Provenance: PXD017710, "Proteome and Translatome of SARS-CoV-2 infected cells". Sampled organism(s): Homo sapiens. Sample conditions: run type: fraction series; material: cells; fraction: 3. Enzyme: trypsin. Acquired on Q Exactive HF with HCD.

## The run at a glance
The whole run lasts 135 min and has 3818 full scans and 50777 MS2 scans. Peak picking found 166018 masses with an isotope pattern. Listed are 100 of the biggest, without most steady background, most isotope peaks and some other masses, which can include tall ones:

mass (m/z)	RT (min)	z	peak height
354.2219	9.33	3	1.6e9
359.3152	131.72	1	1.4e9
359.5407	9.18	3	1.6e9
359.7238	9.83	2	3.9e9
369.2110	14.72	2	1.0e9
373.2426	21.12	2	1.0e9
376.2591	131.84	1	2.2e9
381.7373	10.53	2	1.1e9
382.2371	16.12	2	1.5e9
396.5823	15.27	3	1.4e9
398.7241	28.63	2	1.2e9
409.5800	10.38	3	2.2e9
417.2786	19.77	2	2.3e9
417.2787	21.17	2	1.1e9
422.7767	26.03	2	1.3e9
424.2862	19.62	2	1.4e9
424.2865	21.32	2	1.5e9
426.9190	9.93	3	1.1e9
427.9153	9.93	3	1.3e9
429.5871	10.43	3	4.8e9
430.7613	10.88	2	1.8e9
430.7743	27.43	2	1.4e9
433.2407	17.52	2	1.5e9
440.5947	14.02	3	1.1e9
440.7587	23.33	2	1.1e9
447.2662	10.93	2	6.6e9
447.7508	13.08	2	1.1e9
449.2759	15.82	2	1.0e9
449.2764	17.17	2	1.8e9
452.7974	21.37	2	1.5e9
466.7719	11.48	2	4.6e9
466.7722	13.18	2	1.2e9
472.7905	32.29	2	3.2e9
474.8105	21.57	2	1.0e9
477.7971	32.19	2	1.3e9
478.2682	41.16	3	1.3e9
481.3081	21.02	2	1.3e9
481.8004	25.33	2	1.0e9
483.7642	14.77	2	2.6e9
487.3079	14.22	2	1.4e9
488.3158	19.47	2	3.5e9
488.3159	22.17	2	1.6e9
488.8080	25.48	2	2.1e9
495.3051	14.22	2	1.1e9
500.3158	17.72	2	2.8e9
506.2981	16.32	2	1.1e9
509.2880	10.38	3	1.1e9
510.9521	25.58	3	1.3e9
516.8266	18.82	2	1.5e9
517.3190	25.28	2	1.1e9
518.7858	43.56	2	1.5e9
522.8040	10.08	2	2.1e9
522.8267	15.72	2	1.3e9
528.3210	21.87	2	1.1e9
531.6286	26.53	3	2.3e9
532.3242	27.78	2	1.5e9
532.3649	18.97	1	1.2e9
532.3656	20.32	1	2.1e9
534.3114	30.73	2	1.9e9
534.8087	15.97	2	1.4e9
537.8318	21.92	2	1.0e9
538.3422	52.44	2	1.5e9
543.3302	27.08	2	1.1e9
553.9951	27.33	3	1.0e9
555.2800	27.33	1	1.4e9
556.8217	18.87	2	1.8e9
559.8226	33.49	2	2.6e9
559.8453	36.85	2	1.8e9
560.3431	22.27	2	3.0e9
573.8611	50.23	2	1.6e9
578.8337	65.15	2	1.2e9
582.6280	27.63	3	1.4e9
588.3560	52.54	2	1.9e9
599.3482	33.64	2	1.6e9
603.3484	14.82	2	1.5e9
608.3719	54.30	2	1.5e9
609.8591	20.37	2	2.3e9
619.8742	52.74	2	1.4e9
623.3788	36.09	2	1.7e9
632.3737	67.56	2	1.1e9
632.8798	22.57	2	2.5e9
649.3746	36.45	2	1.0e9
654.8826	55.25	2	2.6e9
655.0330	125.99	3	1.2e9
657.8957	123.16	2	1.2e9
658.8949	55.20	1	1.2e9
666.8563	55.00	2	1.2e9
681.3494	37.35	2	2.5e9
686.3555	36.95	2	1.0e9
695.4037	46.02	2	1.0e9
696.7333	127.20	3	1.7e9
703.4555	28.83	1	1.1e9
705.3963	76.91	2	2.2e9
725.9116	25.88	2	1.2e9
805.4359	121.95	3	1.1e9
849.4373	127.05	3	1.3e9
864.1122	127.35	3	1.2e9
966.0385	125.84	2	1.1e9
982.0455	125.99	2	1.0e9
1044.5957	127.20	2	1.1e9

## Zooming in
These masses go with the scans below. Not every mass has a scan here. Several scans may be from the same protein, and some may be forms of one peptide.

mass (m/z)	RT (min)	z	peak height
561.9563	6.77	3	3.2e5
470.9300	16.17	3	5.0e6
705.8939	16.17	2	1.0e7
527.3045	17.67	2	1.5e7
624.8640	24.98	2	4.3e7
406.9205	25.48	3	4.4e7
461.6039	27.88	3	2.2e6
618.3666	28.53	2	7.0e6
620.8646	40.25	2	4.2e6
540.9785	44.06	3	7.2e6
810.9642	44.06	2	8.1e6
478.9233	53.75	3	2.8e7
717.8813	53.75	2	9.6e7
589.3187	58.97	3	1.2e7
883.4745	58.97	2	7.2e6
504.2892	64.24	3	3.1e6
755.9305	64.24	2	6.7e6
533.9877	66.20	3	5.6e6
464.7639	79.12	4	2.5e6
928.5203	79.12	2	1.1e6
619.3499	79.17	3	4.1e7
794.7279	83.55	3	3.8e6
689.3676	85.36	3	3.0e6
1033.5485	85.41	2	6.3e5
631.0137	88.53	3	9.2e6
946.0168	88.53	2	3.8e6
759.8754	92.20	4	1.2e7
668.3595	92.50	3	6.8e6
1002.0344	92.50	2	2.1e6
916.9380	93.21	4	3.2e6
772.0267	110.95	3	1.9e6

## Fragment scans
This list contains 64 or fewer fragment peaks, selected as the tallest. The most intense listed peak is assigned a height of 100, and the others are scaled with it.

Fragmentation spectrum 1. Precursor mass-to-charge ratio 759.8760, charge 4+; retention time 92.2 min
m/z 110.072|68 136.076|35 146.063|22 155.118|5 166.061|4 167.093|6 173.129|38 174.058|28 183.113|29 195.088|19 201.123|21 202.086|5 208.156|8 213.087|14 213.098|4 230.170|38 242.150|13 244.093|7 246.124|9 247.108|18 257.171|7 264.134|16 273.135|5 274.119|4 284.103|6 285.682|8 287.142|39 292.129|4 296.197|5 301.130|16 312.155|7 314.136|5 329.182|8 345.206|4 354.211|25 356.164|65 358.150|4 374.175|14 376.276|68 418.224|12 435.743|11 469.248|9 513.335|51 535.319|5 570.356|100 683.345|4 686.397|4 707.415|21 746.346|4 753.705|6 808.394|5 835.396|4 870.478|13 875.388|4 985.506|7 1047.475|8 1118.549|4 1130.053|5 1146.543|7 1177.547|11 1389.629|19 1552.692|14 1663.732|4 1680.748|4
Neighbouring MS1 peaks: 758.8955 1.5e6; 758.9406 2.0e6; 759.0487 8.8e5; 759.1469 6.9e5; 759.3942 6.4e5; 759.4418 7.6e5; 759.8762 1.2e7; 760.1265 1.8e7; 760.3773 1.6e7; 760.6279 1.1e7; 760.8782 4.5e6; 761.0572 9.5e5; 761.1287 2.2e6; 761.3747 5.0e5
Peak annotations: [(376.276, "y1"), (513.335, "y2"), (257.171, "y2++"), (570.356, "y3"), (285.682, "y3++"), (707.415, "y4"), (354.211, "y4++"), (870.478, "y5"), (435.743, "y5++"), (985.506, "y6"), (1130.053, "y17++"), (753.705, "y17+++"), (174.058, "b1"), (287.142, "b2"), (374.175, "b3"), (356.164, "b3-H2O"), (469.248, "b4-H2O"), (146.063, "a1"), (167.093, "internal HG-CO"), (173.129, "internal LS-CO"), (183.113, "internal LS-H2O"), (195.088, "internal HG"), (201.123, "internal LS"), (213.087, "internal PD"), (242.150, "internal LQ"), (244.093, "internal QD"), (264.134, "internal QY-CO"), (273.135, "internal YH-CO"), (292.129, "internal QY"), (301.130, "internal YH"), (312.155, "internal PDV"), (329.182, "internal SLQ"), (358.150, "internal YHG"), (746.346, "internal PDVYRD"), (110.072, "imm H"), (136.076, "imm Y"), (230.170, "tag ion")]
Sequence: [Acetyl]-MLSLQYPDVYRDETAVQDYHGHK[TMT6plex]
Match probability: 0.90

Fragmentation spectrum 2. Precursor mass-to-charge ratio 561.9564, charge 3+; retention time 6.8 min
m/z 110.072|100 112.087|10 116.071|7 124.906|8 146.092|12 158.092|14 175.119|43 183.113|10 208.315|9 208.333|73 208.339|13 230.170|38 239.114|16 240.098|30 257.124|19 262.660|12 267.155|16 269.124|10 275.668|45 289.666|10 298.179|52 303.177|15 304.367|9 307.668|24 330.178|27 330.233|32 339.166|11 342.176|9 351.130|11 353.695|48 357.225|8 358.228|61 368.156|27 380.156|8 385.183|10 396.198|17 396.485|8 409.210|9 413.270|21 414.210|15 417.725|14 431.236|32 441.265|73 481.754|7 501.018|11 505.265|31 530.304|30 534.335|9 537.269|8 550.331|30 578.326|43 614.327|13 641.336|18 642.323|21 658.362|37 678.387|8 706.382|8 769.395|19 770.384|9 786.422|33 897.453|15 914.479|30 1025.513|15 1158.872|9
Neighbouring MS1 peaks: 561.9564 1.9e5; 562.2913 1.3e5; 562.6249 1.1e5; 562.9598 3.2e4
Peak annotations: [(175.119, "y1"), (303.177, "y2"), (431.236, "y3"), (530.304, "y4"), (658.362, "y5"), (786.422, "y6"), (914.479, "y7"), (358.228, "b1"), (505.265, "b2"), (642.323, "b3"), (770.384, "b4"), (158.092, "y1-NH3"), (414.210, "y3-NH3"), (641.336, "y5-NH3"), (769.395, "y6-NH3"), (897.453, "y7-NH3"), (1025.513, "y8-NH3"), (441.265, "b2-CH4SO"), (578.326, "b3-CH4SO"), (706.382, "b4-CH4SO"), (330.233, "a1"), (614.327, "a3"), (257.124, "internal QQ"), (385.183, "internal QQQ"), (110.072, "imm H"), (112.087, "imm R-NH3"), (230.170, "tag ion")]
Sequence: [TMT6plex]-QM[Oxidation]HQQQQVQQR
Match probability: 0.99

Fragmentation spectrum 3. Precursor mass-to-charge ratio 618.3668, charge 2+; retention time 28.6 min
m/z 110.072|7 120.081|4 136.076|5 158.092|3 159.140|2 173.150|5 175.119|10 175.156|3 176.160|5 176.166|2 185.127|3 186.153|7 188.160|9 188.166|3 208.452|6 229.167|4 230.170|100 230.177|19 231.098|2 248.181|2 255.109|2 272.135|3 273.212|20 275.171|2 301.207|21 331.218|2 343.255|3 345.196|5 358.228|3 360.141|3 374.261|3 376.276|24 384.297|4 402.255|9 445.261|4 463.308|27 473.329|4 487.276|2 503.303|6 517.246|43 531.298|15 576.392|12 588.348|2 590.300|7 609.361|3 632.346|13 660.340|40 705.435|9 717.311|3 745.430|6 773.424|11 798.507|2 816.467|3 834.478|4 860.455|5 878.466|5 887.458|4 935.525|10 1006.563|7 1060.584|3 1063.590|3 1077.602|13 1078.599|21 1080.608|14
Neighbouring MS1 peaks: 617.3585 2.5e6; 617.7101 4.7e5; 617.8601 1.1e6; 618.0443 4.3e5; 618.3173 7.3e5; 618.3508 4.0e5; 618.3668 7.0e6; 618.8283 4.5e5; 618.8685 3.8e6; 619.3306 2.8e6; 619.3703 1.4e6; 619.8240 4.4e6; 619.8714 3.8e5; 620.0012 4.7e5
Peak annotations: [(376.276, "y1"), (463.308, "y2"), (576.392, "y3"), (705.435, "y4"), (834.478, "y5"), (935.525, "y6"), (301.207, "b1"), (402.255, "b2"), (531.298, "b3"), (660.340, "b4"), (773.424, "b5"), (860.455, "b6"), (816.467, "y5-H2O"), (273.212, "a1"), (374.261, "a2"), (503.303, "a3"), (632.346, "a4"), (745.430, "a5"), (609.361, "prec-H2O++"), (360.141, "internal TEE"), (230.170, "tag ion")]
Sequence: [TMT6plex]-ATEEISK[TMT6plex]
Match probability: 0.99

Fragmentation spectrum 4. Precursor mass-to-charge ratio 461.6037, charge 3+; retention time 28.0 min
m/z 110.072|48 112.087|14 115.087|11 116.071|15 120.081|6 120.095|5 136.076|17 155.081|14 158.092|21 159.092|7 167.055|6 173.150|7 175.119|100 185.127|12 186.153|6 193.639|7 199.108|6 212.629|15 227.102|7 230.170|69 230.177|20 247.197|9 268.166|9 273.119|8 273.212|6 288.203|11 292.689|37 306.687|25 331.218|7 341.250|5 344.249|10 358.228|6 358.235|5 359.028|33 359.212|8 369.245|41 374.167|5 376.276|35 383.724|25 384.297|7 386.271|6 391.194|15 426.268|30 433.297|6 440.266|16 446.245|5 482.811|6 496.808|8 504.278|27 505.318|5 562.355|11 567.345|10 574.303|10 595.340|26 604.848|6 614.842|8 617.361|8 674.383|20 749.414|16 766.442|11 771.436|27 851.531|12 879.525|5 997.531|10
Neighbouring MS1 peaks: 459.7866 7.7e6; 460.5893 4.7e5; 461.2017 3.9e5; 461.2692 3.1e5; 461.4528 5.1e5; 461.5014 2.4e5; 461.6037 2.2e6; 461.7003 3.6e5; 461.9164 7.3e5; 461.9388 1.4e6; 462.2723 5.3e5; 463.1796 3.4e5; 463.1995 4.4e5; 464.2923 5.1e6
Peak annotations: [(175.119, "y1"), (391.194, "y3"), (504.278, "y4"), (617.361, "y5"), (674.383, "y6"), (771.436, "y7"), (997.531, "y9"), (386.271, "b1"), (193.639, "b1++"), (306.687, "b3++"), (766.442, "b5"), (383.724, "b5++"), (879.525, "b6"), (440.266, "b6++"), (496.808, "b7++"), (604.848, "b9++"), (158.092, "y1-NH3"), (273.119, "y2-NH3"), (374.167, "y3-NH3"), (595.340, "b3-NH3"), (749.414, "b5-NH3"), (851.531, "a6"), (268.166, "internal PGI"), (112.087, "imm R-NH3"), (230.170, "tag ion")]
Sequence: [TMT6plex]-RPEPGILTDR
Match probability: 0.99

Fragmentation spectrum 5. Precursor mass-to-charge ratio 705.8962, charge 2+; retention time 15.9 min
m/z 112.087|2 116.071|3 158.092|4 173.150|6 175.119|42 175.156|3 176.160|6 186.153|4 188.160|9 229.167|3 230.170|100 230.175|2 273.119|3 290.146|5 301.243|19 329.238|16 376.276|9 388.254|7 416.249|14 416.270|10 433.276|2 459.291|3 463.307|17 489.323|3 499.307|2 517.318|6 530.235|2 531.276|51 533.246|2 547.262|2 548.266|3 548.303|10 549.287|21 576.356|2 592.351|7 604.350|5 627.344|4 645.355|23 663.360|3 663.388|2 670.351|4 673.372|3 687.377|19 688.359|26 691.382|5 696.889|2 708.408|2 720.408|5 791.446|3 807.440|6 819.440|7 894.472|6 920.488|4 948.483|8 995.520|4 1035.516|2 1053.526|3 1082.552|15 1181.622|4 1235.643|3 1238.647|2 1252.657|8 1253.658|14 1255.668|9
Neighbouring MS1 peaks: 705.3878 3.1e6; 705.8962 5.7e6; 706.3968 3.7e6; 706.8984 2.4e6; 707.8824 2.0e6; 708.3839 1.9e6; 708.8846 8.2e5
Peak annotations: [(376.276, "y1"), (463.307, "y2"), (592.351, "y3"), (720.408, "y4"), (807.440, "y5"), (894.472, "y6"), (995.520, "y7"), (1082.552, "y8"), (329.238, "b1"), (416.270, "b2"), (517.318, "b3"), (604.350, "b4"), (691.382, "b5"), (819.440, "b6"), (948.483, "b7"), (1035.516, "b8"), (499.307, "b3-H2O"), (673.372, "b5-H2O"), (301.243, "a1"), (489.323, "a3"), (576.356, "a4"), (663.388, "a5"), (791.446, "a6"), (920.488, "a7"), (696.889, "prec-H2O++"), (230.170, "tag ion")]
Sequence: [TMT6plex]-VSTSSQESK[TMT6plex]
Match probability: 0.99

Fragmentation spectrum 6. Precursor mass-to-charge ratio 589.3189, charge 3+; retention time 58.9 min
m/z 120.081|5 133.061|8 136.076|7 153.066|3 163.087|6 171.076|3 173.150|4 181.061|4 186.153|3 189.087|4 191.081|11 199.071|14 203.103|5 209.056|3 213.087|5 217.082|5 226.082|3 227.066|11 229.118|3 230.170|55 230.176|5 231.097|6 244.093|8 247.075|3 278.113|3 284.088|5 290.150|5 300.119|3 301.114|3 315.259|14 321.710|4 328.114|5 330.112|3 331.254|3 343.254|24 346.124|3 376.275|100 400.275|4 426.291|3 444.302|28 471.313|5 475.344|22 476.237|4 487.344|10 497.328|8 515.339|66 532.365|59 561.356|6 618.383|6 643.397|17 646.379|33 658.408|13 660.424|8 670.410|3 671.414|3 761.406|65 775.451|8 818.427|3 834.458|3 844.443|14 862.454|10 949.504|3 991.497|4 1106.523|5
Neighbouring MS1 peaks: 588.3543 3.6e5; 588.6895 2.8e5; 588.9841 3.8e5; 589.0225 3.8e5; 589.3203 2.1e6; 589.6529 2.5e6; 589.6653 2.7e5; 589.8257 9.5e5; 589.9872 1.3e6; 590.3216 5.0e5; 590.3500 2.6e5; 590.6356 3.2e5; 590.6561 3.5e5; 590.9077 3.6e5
Peak annotations: [(376.275, "y1"), (475.344, "y2"), (532.365, "y3"), (660.424, "y4"), (775.451, "y5"), (343.254, "b1"), (444.302, "b2"), (515.339, "b3"), (646.379, "b4"), (761.406, "b5"), (862.454, "b6"), (991.497, "b7"), (1106.523, "b8"), (643.397, "y4-NH3"), (426.291, "b2-H2O"), (497.328, "b3-H2O"), (844.443, "b6-H2O"), (315.259, "a1"), (487.344, "a3"), (618.383, "a4"), (834.458, "a6"), (189.087, "internal DT-CO"), (199.071, "internal DT-H2O"), (203.103, "internal TE-CO"), (213.087, "internal TE-H2O"), (217.082, "internal DT"), (231.097, "internal TE"), (244.093, "internal DQ"), (247.075, "internal MD"), (301.114, "internal DQG"), (328.114, "internal DTE-H2O"), (346.124, "internal DTE"), (230.170, "tag ion")]
Sequence: [TMT6plex]-ITAMDTEDQGVK[TMT6plex]
Match probability: 0.99

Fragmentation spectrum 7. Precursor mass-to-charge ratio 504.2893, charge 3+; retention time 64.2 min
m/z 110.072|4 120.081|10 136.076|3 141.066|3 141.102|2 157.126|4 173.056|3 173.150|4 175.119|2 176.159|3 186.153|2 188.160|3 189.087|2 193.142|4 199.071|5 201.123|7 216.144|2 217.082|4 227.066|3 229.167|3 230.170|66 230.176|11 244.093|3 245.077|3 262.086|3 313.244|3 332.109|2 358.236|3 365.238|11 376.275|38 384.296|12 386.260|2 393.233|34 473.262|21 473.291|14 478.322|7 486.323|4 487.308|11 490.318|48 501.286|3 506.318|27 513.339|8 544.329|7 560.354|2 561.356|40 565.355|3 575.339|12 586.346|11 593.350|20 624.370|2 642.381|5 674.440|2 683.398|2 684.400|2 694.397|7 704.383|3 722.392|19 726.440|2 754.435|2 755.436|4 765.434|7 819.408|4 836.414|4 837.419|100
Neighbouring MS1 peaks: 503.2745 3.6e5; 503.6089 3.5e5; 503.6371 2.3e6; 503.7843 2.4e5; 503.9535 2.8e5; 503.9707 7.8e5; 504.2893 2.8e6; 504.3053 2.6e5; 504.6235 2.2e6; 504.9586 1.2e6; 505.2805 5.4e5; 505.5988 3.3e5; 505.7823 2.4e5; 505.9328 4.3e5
Peak annotations: [(376.275, "y1"), (490.318, "y2"), (561.356, "y3"), (674.440, "y4"), (393.233, "b1"), (506.318, "b2"), (593.350, "b3"), (722.392, "b4"), (837.419, "b5"), (473.291, "y2-NH3"), (544.329, "y3-NH3"), (575.339, "b3-H2O"), (704.383, "b4-H2O"), (819.408, "b5-H2O"), (365.238, "a1"), (478.322, "a2"), (565.355, "a3"), (694.397, "a4"), (189.087, "internal SE-CO"), (199.071, "internal SE-H2O"), (201.123, "internal LS"), (217.082, "internal SE"), (227.066, "internal ED-H2O"), (245.077, "internal ED"), (332.109, "internal SED"), (136.076, "imm Y"), (230.170, "tag ion")]
Sequence: [TMT6plex]-YLSEDIANK[TMT6plex]
Match probability: 0.99

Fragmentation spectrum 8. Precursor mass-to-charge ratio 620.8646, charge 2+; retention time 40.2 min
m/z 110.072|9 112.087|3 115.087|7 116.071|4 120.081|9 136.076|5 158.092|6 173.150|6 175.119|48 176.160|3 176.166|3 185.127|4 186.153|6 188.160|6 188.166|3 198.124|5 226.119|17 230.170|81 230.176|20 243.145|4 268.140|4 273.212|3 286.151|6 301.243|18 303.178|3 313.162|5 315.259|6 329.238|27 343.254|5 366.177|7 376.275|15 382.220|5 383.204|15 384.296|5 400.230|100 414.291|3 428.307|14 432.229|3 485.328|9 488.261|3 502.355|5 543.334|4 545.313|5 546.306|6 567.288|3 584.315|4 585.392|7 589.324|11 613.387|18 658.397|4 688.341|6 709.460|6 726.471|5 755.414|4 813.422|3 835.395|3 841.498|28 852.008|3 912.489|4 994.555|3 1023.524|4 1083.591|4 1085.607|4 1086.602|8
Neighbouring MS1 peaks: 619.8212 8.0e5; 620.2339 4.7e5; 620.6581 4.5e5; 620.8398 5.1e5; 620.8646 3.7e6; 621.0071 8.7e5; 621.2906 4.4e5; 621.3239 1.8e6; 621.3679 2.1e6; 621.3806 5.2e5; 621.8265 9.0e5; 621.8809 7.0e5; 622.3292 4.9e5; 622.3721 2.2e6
Peak annotations: [(175.119, "y1"), (303.178, "y2"), (400.230, "y3"), (813.422, "y7"), (912.489, "y8"), (329.238, "b1"), (428.307, "b2"), (485.328, "b3"), (613.387, "b4"), (726.471, "b5"), (841.498, "b6"), (158.092, "y1-NH3"), (286.151, "y2-NH3"), (382.220, "y3-H2O"), (383.204, "y3-NH3"), (301.243, "a1"), (585.392, "a4"), (198.124, "internal PQ-CO"), (226.119, "internal PQ"), (112.087, "imm R-NH3"), (230.170, "tag ion")]
Sequence: [TMT6plex]-VVGQLDPQR
Match probability: 0.99

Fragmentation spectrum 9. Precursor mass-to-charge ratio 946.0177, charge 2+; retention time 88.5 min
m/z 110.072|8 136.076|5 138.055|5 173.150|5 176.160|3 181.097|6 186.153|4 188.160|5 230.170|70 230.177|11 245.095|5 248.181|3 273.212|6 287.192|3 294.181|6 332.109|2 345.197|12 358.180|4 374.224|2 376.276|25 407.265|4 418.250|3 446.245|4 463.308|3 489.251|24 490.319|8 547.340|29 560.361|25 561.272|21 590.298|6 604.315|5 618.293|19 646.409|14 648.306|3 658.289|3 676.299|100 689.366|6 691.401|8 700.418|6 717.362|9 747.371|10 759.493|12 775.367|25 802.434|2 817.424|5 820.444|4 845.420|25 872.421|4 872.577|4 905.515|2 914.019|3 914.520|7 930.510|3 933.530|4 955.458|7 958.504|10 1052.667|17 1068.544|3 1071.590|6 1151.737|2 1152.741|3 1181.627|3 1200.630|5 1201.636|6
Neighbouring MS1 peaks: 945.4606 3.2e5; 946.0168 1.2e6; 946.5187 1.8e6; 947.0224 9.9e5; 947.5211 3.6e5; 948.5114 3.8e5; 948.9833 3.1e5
Peak annotations: [(376.276, "y1"), (463.308, "y2"), (560.361, "y3"), (691.401, "y4"), (820.444, "y5"), (933.530, "y6"), (287.192, "b1"), (374.224, "b2"), (489.251, "b3"), (618.293, "b4"), (717.362, "b5"), (845.420, "b6"), (958.504, "b7"), (1071.590, "b8"), (1200.630, "b9"), (802.434, "y5-H2O"), (590.298, "a4"), (689.366, "a5"), (817.424, "a6"), (930.510, "a7"), (332.109, "internal SDE"), (230.170, "tag ion"), (1201.636, "b9 M+1")]
Sequence: [TMT6plex]-GSDEVQILEMPSK[TMT6plex]
Match probability: 0.99

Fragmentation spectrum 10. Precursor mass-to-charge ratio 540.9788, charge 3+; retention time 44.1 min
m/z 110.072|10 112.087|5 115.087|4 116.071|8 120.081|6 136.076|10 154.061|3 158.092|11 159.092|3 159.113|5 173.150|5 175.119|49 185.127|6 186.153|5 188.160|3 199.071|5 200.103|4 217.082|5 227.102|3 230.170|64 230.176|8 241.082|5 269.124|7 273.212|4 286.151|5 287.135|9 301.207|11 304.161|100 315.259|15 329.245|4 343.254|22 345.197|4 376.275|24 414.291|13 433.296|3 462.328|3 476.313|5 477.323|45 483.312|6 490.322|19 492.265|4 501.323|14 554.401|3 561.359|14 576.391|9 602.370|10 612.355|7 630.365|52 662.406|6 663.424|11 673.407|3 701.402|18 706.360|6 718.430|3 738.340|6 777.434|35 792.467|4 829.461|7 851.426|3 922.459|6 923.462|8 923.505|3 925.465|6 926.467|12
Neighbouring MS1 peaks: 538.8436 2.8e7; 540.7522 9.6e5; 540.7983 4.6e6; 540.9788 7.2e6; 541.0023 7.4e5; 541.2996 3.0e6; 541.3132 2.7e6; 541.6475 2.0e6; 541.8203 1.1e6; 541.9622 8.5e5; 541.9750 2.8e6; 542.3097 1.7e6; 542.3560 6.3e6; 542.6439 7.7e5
Peak annotations: [(376.275, "y1"), (477.323, "y2"), (576.391, "y3"), (663.424, "y4"), (792.467, "y5"), (301.207, "b1"), (414.291, "b2"), (501.323, "b3"), (630.365, "b4"), (701.402, "b5"), (829.461, "b6"), (483.312, "b3-H2O"), (612.355, "b4-H2O"), (273.212, "a1"), (602.370, "a4"), (673.407, "a5"), (230.170, "tag ion")]
Sequence: [TMT6plex]-AISEAQESVTK[TMT6plex]
Match probability: 0.99
Looks chimeric with: [TMT6plex]-LFATDER, charge 2, m/z 540.80; its peaks: y1 175.119, y2 304.161, b2 490.322, b3 561.359, b4 662.406, y6 738.340, b5 777.434

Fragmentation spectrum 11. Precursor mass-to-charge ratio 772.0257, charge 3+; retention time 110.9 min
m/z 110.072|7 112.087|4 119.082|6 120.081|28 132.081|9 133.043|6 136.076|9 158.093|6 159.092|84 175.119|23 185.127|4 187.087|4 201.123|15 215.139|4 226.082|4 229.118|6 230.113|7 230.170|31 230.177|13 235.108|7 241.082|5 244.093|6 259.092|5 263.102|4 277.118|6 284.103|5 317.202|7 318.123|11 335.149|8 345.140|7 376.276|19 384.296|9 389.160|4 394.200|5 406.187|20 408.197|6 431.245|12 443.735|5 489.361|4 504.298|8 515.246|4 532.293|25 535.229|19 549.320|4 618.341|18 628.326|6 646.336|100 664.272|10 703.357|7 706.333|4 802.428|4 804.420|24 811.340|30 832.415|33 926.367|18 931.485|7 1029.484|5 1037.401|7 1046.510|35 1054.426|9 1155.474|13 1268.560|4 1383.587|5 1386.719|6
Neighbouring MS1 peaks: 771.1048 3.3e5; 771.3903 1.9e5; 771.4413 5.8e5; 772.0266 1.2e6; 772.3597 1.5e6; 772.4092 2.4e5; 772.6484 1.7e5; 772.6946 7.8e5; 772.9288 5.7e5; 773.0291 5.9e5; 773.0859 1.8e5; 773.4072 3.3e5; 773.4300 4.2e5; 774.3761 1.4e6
Peak annotations: [(175.119, "y1"), (335.149, "y2"), (406.187, "y3"), (535.229, "y4"), (664.272, "y5"), (811.340, "y6"), (926.367, "y7"), (1054.426, "y8"), (1155.474, "y9"), (1268.560, "y10"), (1383.587, "y11"), (317.202, "b1"), (431.245, "b2"), (532.293, "b3"), (646.336, "b4"), (832.415, "b5"), (931.485, "b6"), (1046.510, "b7"), (158.093, "y1-NH3"), (318.123, "y2-NH3"), (389.160, "y3-NH3"), (1037.401, "y8-NH3"), (628.326, "b4-H2O"), (1029.484, "b7-NH3"), (504.298, "a3"), (618.341, "a4"), (804.420, "a5"), (201.123, "internal DI-CO"), (215.139, "internal IT"), (229.118, "internal DI"), (230.113, "internal TQ"), (235.108, "internal DF-CO"), (241.082, "internal EE-H2O"), (244.093, "internal QD"), (259.092, "internal EE"), (263.102, "internal DF"), (277.118, "internal FE"), (345.140, "internal TQD"), (112.087, "imm R-NH3"), (120.081, "imm F"), (133.043, "imm C(cam)"), (159.092, "imm W"), (230.170, "tag ion")]
Sequence: [TMT6plex]-SNTNWVDITQDFEEAC[Carbamidomethyl]R
Match probability: 0.99

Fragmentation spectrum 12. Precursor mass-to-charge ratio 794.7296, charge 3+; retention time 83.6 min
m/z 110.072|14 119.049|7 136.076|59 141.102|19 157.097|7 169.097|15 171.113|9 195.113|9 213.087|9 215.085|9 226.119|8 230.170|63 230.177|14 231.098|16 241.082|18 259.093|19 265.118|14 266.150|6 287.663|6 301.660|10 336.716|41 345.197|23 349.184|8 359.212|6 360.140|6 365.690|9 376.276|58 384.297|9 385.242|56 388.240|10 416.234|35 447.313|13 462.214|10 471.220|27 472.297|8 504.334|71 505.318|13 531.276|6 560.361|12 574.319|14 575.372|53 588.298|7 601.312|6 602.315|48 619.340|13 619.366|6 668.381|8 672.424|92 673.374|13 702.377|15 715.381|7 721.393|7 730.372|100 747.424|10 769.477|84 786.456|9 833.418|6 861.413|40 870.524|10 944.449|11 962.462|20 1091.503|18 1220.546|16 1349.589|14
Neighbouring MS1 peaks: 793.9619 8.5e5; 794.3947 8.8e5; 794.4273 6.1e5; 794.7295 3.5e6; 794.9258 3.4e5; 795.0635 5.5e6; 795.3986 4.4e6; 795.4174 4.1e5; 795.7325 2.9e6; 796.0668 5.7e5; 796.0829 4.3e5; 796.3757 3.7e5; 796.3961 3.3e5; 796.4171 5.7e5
Peak annotations: [(376.276, "y1"), (447.313, "y2"), (504.334, "y3"), (575.372, "y4"), (672.424, "y5"), (336.716, "y5++"), (769.477, "y6"), (385.242, "y6++"), (870.524, "y7"), (345.197, "b1"), (416.234, "b2"), (602.315, "b3"), (730.372, "b4"), (861.413, "b5"), (962.462, "b6"), (1091.503, "b7"), (1220.546, "b8"), (1349.589, "b9"), (944.449, "b6-H2O"), (388.240, "a2"), (574.319, "a3"), (702.377, "a4"), (833.418, "a5"), (141.102, "internal PA-CO"), (169.097, "internal PA"), (195.113, "internal PP"), (213.087, "internal TE-H2O"), (226.119, "internal PAG"), (231.098, "internal TE"), (241.082, "internal EE-H2O"), (259.093, "internal EE"), (265.118, "internal YT"), (266.150, "internal PPA"), (360.140, "internal TEE"), (136.076, "imm Y"), (230.170, "tag ion")]
Sequence: [TMT6plex]-DAWQMTEEEYTPPAGAK[TMT6plex]
Match probability: 0.99

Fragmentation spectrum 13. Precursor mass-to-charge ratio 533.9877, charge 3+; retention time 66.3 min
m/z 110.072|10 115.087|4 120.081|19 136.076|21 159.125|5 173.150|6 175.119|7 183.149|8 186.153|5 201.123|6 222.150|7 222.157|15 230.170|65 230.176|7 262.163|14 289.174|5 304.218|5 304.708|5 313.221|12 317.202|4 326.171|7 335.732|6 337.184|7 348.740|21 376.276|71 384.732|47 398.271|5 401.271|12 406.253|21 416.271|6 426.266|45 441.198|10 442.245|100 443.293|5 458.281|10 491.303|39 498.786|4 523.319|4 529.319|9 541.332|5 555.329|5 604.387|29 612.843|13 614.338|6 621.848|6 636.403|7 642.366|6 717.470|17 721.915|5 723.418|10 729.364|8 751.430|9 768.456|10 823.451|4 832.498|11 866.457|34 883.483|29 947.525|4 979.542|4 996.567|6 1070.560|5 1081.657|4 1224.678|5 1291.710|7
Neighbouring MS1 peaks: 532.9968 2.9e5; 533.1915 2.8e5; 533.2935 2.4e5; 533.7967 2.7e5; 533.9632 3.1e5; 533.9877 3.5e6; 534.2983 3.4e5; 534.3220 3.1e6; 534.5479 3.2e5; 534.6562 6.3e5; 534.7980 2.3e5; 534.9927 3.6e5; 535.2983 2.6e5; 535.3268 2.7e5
Peak annotations: [(376.276, "y1"), (491.303, "y2"), (604.387, "y3"), (717.470, "y4"), (832.498, "y5"), (947.525, "y6"), (443.293, "b2"), (222.150, "b2++"), (768.456, "b5"), (384.732, "b5++"), (883.483, "b6"), (442.245, "b6++"), (996.567, "b7"), (498.786, "b7++"), (555.329, "b8++"), (1224.678, "b9"), (612.843, "b9++"), (426.266, "b2-NH3"), (523.319, "b3-NH3"), (262.163, "b3-NH3++"), (636.403, "b4-NH3"), (751.430, "b5-NH3"), (866.457, "b6-NH3"), (979.542, "b7-NH3"), (326.171, "internal PLD"), (441.198, "internal PLDD"), (230.170, "tag ion")]
Sequence: [TMT6plex]-GRPLDDIIDK[TMT6plex]
Match probability: 0.99

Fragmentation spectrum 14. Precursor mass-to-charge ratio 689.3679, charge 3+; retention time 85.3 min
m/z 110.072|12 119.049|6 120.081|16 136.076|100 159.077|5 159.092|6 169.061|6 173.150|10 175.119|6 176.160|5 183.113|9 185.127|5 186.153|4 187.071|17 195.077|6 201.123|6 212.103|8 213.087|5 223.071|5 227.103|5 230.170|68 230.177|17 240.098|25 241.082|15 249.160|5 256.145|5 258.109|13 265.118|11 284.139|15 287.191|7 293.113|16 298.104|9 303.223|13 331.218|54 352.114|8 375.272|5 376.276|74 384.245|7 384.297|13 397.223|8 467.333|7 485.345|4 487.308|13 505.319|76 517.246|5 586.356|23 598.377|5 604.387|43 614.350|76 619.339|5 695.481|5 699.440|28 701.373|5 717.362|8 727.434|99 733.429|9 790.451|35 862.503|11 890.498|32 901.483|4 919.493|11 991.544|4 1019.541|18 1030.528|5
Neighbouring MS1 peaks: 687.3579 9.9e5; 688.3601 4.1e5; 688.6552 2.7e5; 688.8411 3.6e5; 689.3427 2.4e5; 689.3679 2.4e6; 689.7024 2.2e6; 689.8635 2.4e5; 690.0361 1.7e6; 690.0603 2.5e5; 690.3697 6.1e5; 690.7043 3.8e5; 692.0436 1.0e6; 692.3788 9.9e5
Peak annotations: [(376.276, "y1"), (505.319, "y2"), (604.387, "y3"), (733.429, "y4"), (790.451, "y5"), (919.493, "y6"), (331.218, "b1"), (614.350, "b3"), (727.434, "b4"), (890.498, "b5"), (1019.541, "b6"), (487.308, "y2-H2O"), (901.483, "y6-H2O"), (1030.528, "y7-NH3"), (303.223, "a1"), (586.356, "a3"), (699.440, "a4"), (862.503, "a5"), (991.544, "a6"), (159.077, "internal EG-CO"), (169.061, "internal EG-H2O"), (187.071, "internal EG"), (240.098, "internal EQ-H2O"), (256.145, "internal PW-CO"), (258.109, "internal EQ"), (265.118, "internal YE-CO"), (284.139, "internal PW"), (293.113, "internal YE"), (397.223, "internal PWL"), (136.076, "imm Y"), (159.092, "imm W"), (230.170, "tag ion")]
Sequence: [TMT6plex]-TPWLYEQEGEVEK[TMT6plex]
Match probability: 0.99

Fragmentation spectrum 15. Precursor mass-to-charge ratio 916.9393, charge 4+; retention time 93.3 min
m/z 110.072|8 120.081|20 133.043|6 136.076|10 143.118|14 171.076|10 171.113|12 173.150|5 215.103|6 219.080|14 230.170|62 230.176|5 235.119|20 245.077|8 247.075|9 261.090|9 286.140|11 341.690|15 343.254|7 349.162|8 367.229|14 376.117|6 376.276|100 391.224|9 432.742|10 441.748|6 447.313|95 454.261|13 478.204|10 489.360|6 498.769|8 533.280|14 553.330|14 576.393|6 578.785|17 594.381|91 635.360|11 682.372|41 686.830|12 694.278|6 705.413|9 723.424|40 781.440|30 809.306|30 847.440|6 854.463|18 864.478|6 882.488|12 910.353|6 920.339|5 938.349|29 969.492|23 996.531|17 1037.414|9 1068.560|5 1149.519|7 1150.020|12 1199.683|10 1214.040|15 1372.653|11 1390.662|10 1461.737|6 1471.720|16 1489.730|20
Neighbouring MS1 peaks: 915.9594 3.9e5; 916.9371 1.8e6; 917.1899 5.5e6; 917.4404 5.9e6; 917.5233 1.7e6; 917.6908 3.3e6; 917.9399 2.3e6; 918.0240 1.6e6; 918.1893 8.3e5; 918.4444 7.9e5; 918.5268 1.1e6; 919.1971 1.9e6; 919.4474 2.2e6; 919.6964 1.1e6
Peak annotations: [(376.276, "y1"), (447.313, "y2"), (594.381, "y3"), (723.424, "y4"), (854.463, "y5"), (969.492, "y6"), (1068.560, "y7"), (367.229, "b1"), (454.261, "b2"), (553.330, "b3"), (682.372, "b4"), (341.690, "b4++"), (781.440, "b5"), (391.224, "b5++"), (882.488, "b6"), (441.748, "b6++"), (996.531, "b7"), (498.769, "b7++"), (578.785, "b8++"), (1390.662, "b10"), (1489.730, "b11"), (1149.519, "b18++"), (1214.040, "b19++"), (705.413, "y4-H2O"), (864.478, "b6-H2O"), (432.742, "b6-H2O++"), (1372.653, "b10-H2O"), (686.830, "b10-H2O++"), (1471.720, "b11-H2O"), (1461.737, "a11"), (143.118, "internal VA-CO"), (171.113, "internal VA"), (215.103, "internal VD"), (219.080, "internal DM-CO"), (235.119, "internal PH"), (245.077, "internal ED"), (247.075, "internal DM"), (261.090, "internal ME"), (286.140, "internal AVD"), (349.162, "internal PHN"), (376.117, "internal DME"), (478.204, "internal PHNE"), (694.278, "internal PHNESE"), (110.072, "imm H"), (120.081, "imm F"), (133.043, "imm C(cam)"), (230.170, "tag ion"), (1150.020, "b18++ M+1")]
Sequence: [TMT6plex]-HSVEVTNC[Carbamidomethyl]FSVPHNESEDEVAVDMEFAK[TMT6plex]
Match probability: 0.99

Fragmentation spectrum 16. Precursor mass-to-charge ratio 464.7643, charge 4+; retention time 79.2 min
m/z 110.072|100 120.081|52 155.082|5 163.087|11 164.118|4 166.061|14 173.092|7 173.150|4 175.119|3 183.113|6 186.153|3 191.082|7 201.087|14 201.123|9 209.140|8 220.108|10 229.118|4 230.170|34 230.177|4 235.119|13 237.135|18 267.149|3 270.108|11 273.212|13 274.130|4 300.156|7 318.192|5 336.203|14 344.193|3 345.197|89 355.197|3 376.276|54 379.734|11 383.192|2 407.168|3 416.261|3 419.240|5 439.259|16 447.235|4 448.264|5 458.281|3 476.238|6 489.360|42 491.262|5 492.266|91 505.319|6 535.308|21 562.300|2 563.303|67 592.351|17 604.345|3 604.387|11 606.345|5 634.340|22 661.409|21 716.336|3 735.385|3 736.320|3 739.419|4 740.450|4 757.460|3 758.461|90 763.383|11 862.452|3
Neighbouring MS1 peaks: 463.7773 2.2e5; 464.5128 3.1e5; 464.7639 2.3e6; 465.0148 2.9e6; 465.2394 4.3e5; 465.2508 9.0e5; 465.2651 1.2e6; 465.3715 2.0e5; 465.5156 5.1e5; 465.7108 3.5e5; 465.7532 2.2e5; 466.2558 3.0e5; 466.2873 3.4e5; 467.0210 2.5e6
Peak annotations: [(376.276, "y1"), (489.360, "y2"), (604.387, "y3"), (661.409, "y4"), (758.461, "y5"), (379.734, "y5++"), (448.264, "y6++"), (345.197, "b1"), (492.266, "b2"), (563.303, "b3"), (634.340, "b4"), (763.383, "b5"), (862.452, "b6"), (740.450, "y5-H2O"), (439.259, "y6-H2O++"), (535.308, "a3"), (606.345, "a4"), (735.385, "a5"), (155.082, "internal PG"), (173.092, "internal AE-CO"), (201.087, "internal AE"), (201.123, "internal EV-CO"), (209.140, "internal VH-CO"), (229.118, "internal EV"), (235.119, "internal HP"), (237.135, "internal VH"), (270.108, "internal PGD"), (300.156, "internal AEV"), (336.203, "internal VVH"), (383.192, "internal PGDL"), (407.168, "internal HPGD"), (110.072, "imm H"), (120.081, "imm F"), (230.170, "tag ion")]
Sequence: [TMT6plex]-DFAAEVVHPGDLK[TMT6plex]
Match probability: 0.99

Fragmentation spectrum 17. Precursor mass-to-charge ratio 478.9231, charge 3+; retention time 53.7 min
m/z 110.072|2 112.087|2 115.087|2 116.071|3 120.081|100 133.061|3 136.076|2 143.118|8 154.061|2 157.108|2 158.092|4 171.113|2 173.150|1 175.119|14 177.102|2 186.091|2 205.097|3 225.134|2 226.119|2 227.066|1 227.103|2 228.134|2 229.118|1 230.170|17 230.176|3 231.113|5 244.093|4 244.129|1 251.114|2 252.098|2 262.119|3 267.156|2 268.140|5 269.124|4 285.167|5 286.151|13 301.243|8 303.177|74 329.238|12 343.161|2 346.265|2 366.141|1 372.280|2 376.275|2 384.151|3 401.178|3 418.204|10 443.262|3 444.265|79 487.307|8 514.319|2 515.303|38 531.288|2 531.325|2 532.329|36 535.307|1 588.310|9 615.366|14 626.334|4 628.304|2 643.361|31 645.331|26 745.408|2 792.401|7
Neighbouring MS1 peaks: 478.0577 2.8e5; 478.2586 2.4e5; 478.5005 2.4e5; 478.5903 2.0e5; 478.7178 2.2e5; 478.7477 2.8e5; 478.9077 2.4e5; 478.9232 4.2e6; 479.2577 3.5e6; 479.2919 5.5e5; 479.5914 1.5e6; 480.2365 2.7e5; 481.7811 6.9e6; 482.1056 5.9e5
Peak annotations: [(175.119, "y1"), (303.177, "y2"), (418.204, "y3"), (531.288, "y4"), (588.310, "y5"), (645.331, "y6"), (792.401, "y7"), (329.238, "b1"), (444.265, "b2"), (515.303, "b3"), (643.361, "b4"), (157.108, "y1-H2O"), (158.092, "y1-NH3"), (285.167, "y2-H2O"), (286.151, "y2-NH3"), (401.178, "y3-NH3"), (628.304, "y6-NH3"), (626.334, "b4-NH3"), (301.243, "a1"), (487.307, "a3"), (615.366, "a4"), (143.118, "internal GI-CO"), (171.113, "internal GI"), (177.102, "internal FG-CO"), (205.097, "internal FG"), (228.134, "internal GGI"), (229.118, "internal ID"), (244.093, "internal DQ"), (262.119, "internal FGG"), (343.161, "internal GGID"), (112.087, "imm R-NH3"), (120.081, "imm F"), (230.170, "tag ion")]
Sequence: [TMT6plex]-VDAQFGGIDQR
Match probability: 0.99

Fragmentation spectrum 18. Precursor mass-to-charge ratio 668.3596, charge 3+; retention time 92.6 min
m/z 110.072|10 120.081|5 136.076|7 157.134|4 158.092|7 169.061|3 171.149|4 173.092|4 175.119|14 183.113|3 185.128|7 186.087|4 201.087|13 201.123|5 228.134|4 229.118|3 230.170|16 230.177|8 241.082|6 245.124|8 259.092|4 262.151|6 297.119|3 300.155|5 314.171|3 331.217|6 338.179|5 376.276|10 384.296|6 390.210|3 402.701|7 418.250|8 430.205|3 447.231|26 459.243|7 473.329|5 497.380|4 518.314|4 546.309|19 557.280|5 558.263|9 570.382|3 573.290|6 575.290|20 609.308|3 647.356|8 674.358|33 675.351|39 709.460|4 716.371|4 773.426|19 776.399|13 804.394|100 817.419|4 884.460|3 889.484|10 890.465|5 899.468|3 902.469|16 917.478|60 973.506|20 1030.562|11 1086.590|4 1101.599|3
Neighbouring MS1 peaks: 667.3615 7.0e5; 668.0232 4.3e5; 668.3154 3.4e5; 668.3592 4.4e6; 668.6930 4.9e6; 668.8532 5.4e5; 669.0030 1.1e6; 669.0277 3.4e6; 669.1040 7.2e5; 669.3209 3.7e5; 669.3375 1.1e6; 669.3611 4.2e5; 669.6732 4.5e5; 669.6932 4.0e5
Peak annotations: [(175.119, "y1"), (262.151, "y2"), (390.210, "y3"), (447.231, "y4"), (575.290, "y5"), (674.358, "y6"), (773.426, "y7"), (902.469, "y8"), (973.506, "y9"), (1086.590, "y10"), (331.217, "b1"), (418.250, "b2"), (546.309, "b3"), (675.351, "b4"), (804.394, "b5"), (917.478, "b6"), (1030.562, "b7"), (1101.599, "b8"), (158.092, "y1-NH3"), (245.124, "y2-NH3"), (430.205, "y4-NH3"), (557.280, "y5-H2O"), (558.263, "y5-NH3"), (884.460, "y8-H2O"), (899.468, "b6-H2O"), (518.314, "a3"), (647.356, "a4"), (776.399, "a5"), (889.484, "a6"), (157.134, "internal LA-CO"), (173.092, "internal AE-CO"), (185.128, "internal LA"), (186.087, "internal QG"), (201.087, "internal AE"), (201.123, "internal EV-CO"), (228.134, "internal VQ"), (229.118, "internal EV"), (241.082, "internal EE-H2O"), (259.092, "internal EE"), (300.155, "internal AEV"), (314.171, "internal LAE"), (230.170, "tag ion")]
Sequence: [TMT6plex]-TSQEELLAEVVQGQSR
Match probability: 0.99

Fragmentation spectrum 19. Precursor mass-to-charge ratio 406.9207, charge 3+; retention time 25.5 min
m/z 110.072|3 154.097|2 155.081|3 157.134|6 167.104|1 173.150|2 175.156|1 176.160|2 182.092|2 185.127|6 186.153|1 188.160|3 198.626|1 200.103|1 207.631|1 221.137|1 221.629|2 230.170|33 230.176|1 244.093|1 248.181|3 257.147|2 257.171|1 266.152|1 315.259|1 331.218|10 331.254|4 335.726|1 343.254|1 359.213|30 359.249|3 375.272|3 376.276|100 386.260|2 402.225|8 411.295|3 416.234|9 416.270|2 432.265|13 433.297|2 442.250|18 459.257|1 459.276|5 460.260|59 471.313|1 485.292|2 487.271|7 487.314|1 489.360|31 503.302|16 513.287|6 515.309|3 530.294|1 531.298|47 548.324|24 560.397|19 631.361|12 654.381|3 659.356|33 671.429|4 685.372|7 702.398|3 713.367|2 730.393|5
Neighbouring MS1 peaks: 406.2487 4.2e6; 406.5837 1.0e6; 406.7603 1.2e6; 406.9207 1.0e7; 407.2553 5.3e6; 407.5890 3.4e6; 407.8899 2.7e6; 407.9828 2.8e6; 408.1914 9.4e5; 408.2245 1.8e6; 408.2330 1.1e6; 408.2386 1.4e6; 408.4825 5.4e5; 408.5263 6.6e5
Peak annotations: [(376.276, "y1"), (489.360, "y2"), (560.397, "y3"), (359.213, "b1"), (460.260, "b2"), (531.298, "b3"), (659.356, "b4"), (730.393, "b5"), (359.249, "y1-NH3"), (671.429, "y4-NH3"), (442.250, "b2-H2O"), (513.287, "b3-H2O"), (713.367, "b5-NH3"), (331.218, "a1"), (432.265, "a2"), (503.302, "a3"), (631.361, "a4"), (702.398, "a5"), (157.134, "internal AL-CO"), (185.127, "internal AL"), (200.103, "internal AQ"), (230.170, "tag ion")]
Sequence: [TMT6plex]-ETAQALK[TMT6plex]
Match probability: 0.60
Also possible: [TMT6plex]-ETAQAIK[TMT6plex], probability 0.40
I/L variants: identical fragment masses.

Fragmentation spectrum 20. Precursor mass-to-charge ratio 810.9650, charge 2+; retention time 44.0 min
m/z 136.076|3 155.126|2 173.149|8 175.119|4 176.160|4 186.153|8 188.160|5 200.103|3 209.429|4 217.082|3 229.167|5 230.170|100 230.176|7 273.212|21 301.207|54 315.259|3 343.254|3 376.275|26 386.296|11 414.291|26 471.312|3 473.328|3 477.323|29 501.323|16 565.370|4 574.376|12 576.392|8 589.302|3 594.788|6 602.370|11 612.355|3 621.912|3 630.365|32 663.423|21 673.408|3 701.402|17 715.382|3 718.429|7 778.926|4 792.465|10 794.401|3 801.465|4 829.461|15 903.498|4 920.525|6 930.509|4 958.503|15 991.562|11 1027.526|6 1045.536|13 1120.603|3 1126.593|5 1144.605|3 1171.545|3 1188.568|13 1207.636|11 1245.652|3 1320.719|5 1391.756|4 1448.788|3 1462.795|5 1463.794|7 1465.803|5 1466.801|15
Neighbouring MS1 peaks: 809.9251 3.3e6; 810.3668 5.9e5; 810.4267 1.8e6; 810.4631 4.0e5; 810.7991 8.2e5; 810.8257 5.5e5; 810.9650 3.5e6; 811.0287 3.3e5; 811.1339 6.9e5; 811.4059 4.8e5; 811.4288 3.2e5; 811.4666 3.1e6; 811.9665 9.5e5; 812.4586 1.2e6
Same neutral mass as scan 10, in a different charge state and at about the same time. The peaks in common include that scan's b4, b5, b6, y1, y2, y3, y4 and y5.
Peak annotations: [(376.275, "y1"), (477.323, "y2"), (576.392, "y3"), (663.423, "y4"), (792.465, "y5"), (920.525, "y6"), (991.562, "y7"), (1120.603, "y8"), (1207.636, "y9"), (1320.719, "y10"), (301.207, "b1"), (414.291, "b2"), (501.323, "b3"), (630.365, "b4"), (701.402, "b5"), (829.461, "b6"), (958.503, "b7"), (1045.536, "b8"), (1144.605, "b9"), (1245.652, "b10"), (903.498, "y6-NH3"), (612.355, "b4-H2O"), (1027.526, "b8-H2O"), (1126.593, "b9-H2O"), (273.212, "a1"), (386.296, "a2"), (473.328, "a3"), (602.370, "a4"), (673.408, "a5"), (801.465, "a6"), (930.509, "a7"), (200.103, "internal AQ"), (217.082, "internal SE"), (230.170, "tag ion")]
Sequence: [TMT6plex]-AISEAQESVTK[TMT6plex]
Match probability: 0.99

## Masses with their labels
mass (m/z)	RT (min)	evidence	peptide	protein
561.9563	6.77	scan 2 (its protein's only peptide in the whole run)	[TMT6plex]-QM[Oxidation]HQQQQVQQR	NCOA2 (rests on one peptide)
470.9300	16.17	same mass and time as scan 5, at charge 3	[TMT6plex]-VSTSSQESK[TMT6plex]	ZC3H14
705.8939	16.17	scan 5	[TMT6plex]-VSTSSQESK[TMT6plex]	ZC3H14
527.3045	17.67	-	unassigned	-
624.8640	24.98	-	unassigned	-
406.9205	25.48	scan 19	[TMT6plex]-ETAQALK[TMT6plex] (I or L uncertain)	TLN2 (or a close relative)
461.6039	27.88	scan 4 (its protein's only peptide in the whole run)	[TMT6plex]-RPEPGILTDR	CYB561A3 (rests on one peptide)
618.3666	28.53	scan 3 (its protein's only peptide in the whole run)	[TMT6plex]-ATEEISK[TMT6plex]	ATAD3B (rests on one peptide)
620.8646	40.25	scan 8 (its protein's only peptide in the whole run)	[TMT6plex]-VVGQLDPQR	QPCTL (rests on one peptide)
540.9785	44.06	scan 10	[TMT6plex]-AISEAQESVTK[TMT6plex]	ZC3H14
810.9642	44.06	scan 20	[TMT6plex]-AISEAQESVTK[TMT6plex]	ZC3H14
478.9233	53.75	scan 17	[TMT6plex]-VDAQFGGIDQR	YARS1
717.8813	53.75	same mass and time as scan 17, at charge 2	[TMT6plex]-VDAQFGGIDQR	YARS1
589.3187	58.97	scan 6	[TMT6plex]-ITAMDTEDQGVK[TMT6plex]	RANBP3
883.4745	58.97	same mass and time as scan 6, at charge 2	[TMT6plex]-ITAMDTEDQGVK[TMT6plex]	RANBP3
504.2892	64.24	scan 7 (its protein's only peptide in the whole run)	[TMT6plex]-YLSEDIANK[TMT6plex]	UGT8 (rests on one peptide)
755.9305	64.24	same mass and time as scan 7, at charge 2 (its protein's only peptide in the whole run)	[TMT6plex]-YLSEDIANK[TMT6plex]	UGT8 (rests on one peptide)
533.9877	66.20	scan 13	[TMT6plex]-GRPLDDIIDK[TMT6plex]	ECPAS
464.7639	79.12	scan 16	[TMT6plex]-DFAAEVVHPGDLK[TMT6plex]	YARS1
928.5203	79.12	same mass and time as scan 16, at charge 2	[TMT6plex]-DFAAEVVHPGDLK[TMT6plex]	YARS1
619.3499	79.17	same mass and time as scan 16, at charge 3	[TMT6plex]-DFAAEVVHPGDLK[TMT6plex]	YARS1
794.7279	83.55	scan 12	[TMT6plex]-DAWQMTEEEYTPPAGAK[TMT6plex]	ECPAS
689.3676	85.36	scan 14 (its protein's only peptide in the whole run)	[TMT6plex]-TPWLYEQEGEVEK[TMT6plex]	PCM1 (rests on one peptide)
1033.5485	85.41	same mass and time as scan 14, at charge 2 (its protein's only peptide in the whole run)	[TMT6plex]-TPWLYEQEGEVEK[TMT6plex]	PCM1 (rests on one peptide)
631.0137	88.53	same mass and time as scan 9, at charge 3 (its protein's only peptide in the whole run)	[TMT6plex]-GSDEVQILEMPSK[TMT6plex]	GNB1L (rests on one peptide)
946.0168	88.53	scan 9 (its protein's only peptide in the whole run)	[TMT6plex]-GSDEVQILEMPSK[TMT6plex]	GNB1L (rests on one peptide)
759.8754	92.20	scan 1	[Acetyl]-MLSLQYPDVYRDETAVQDYHGHK[TMT6plex]	PREP
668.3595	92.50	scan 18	[TMT6plex]-TSQEELLAEVVQGQSR	ZC3H14
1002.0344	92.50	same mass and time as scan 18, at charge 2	[TMT6plex]-TSQEELLAEVVQGQSR	ZC3H14
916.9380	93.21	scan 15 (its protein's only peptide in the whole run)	[TMT6plex]-HSVEVTNC[Carbamidomethyl]FSVPHNESEDEVAVDMEFAK[TMT6plex]	EIF3F (rests on one peptide)
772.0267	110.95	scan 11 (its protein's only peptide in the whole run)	[TMT6plex]-SNTNWVDITQDFEEAC[Carbamidomethyl]R	NAA35 (rests on one peptide)

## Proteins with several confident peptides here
- Scans 5, 10, 18 and 20: 3 peptides of Zinc finger CCCH domain-containing protein 14 (ZC3H14, Q6PJT7). These scans cover residues 131-139, 358-368 and 389-404 of its 736 residues.
- Scans 12 and 13: 2 peptides of Proteasome adapter and scaffold protein ECM29 (ECPAS, Q5VYK3). These scans cover residues 918-934 and 1192-1201 of its 1845 residues.
- Scans 16 and 17: 2 peptides of Tyrosine--tRNA ligase, cytoplasmic (YARS1, P54577). These scans cover residues 179-189 and 298-310 of its 528 residues.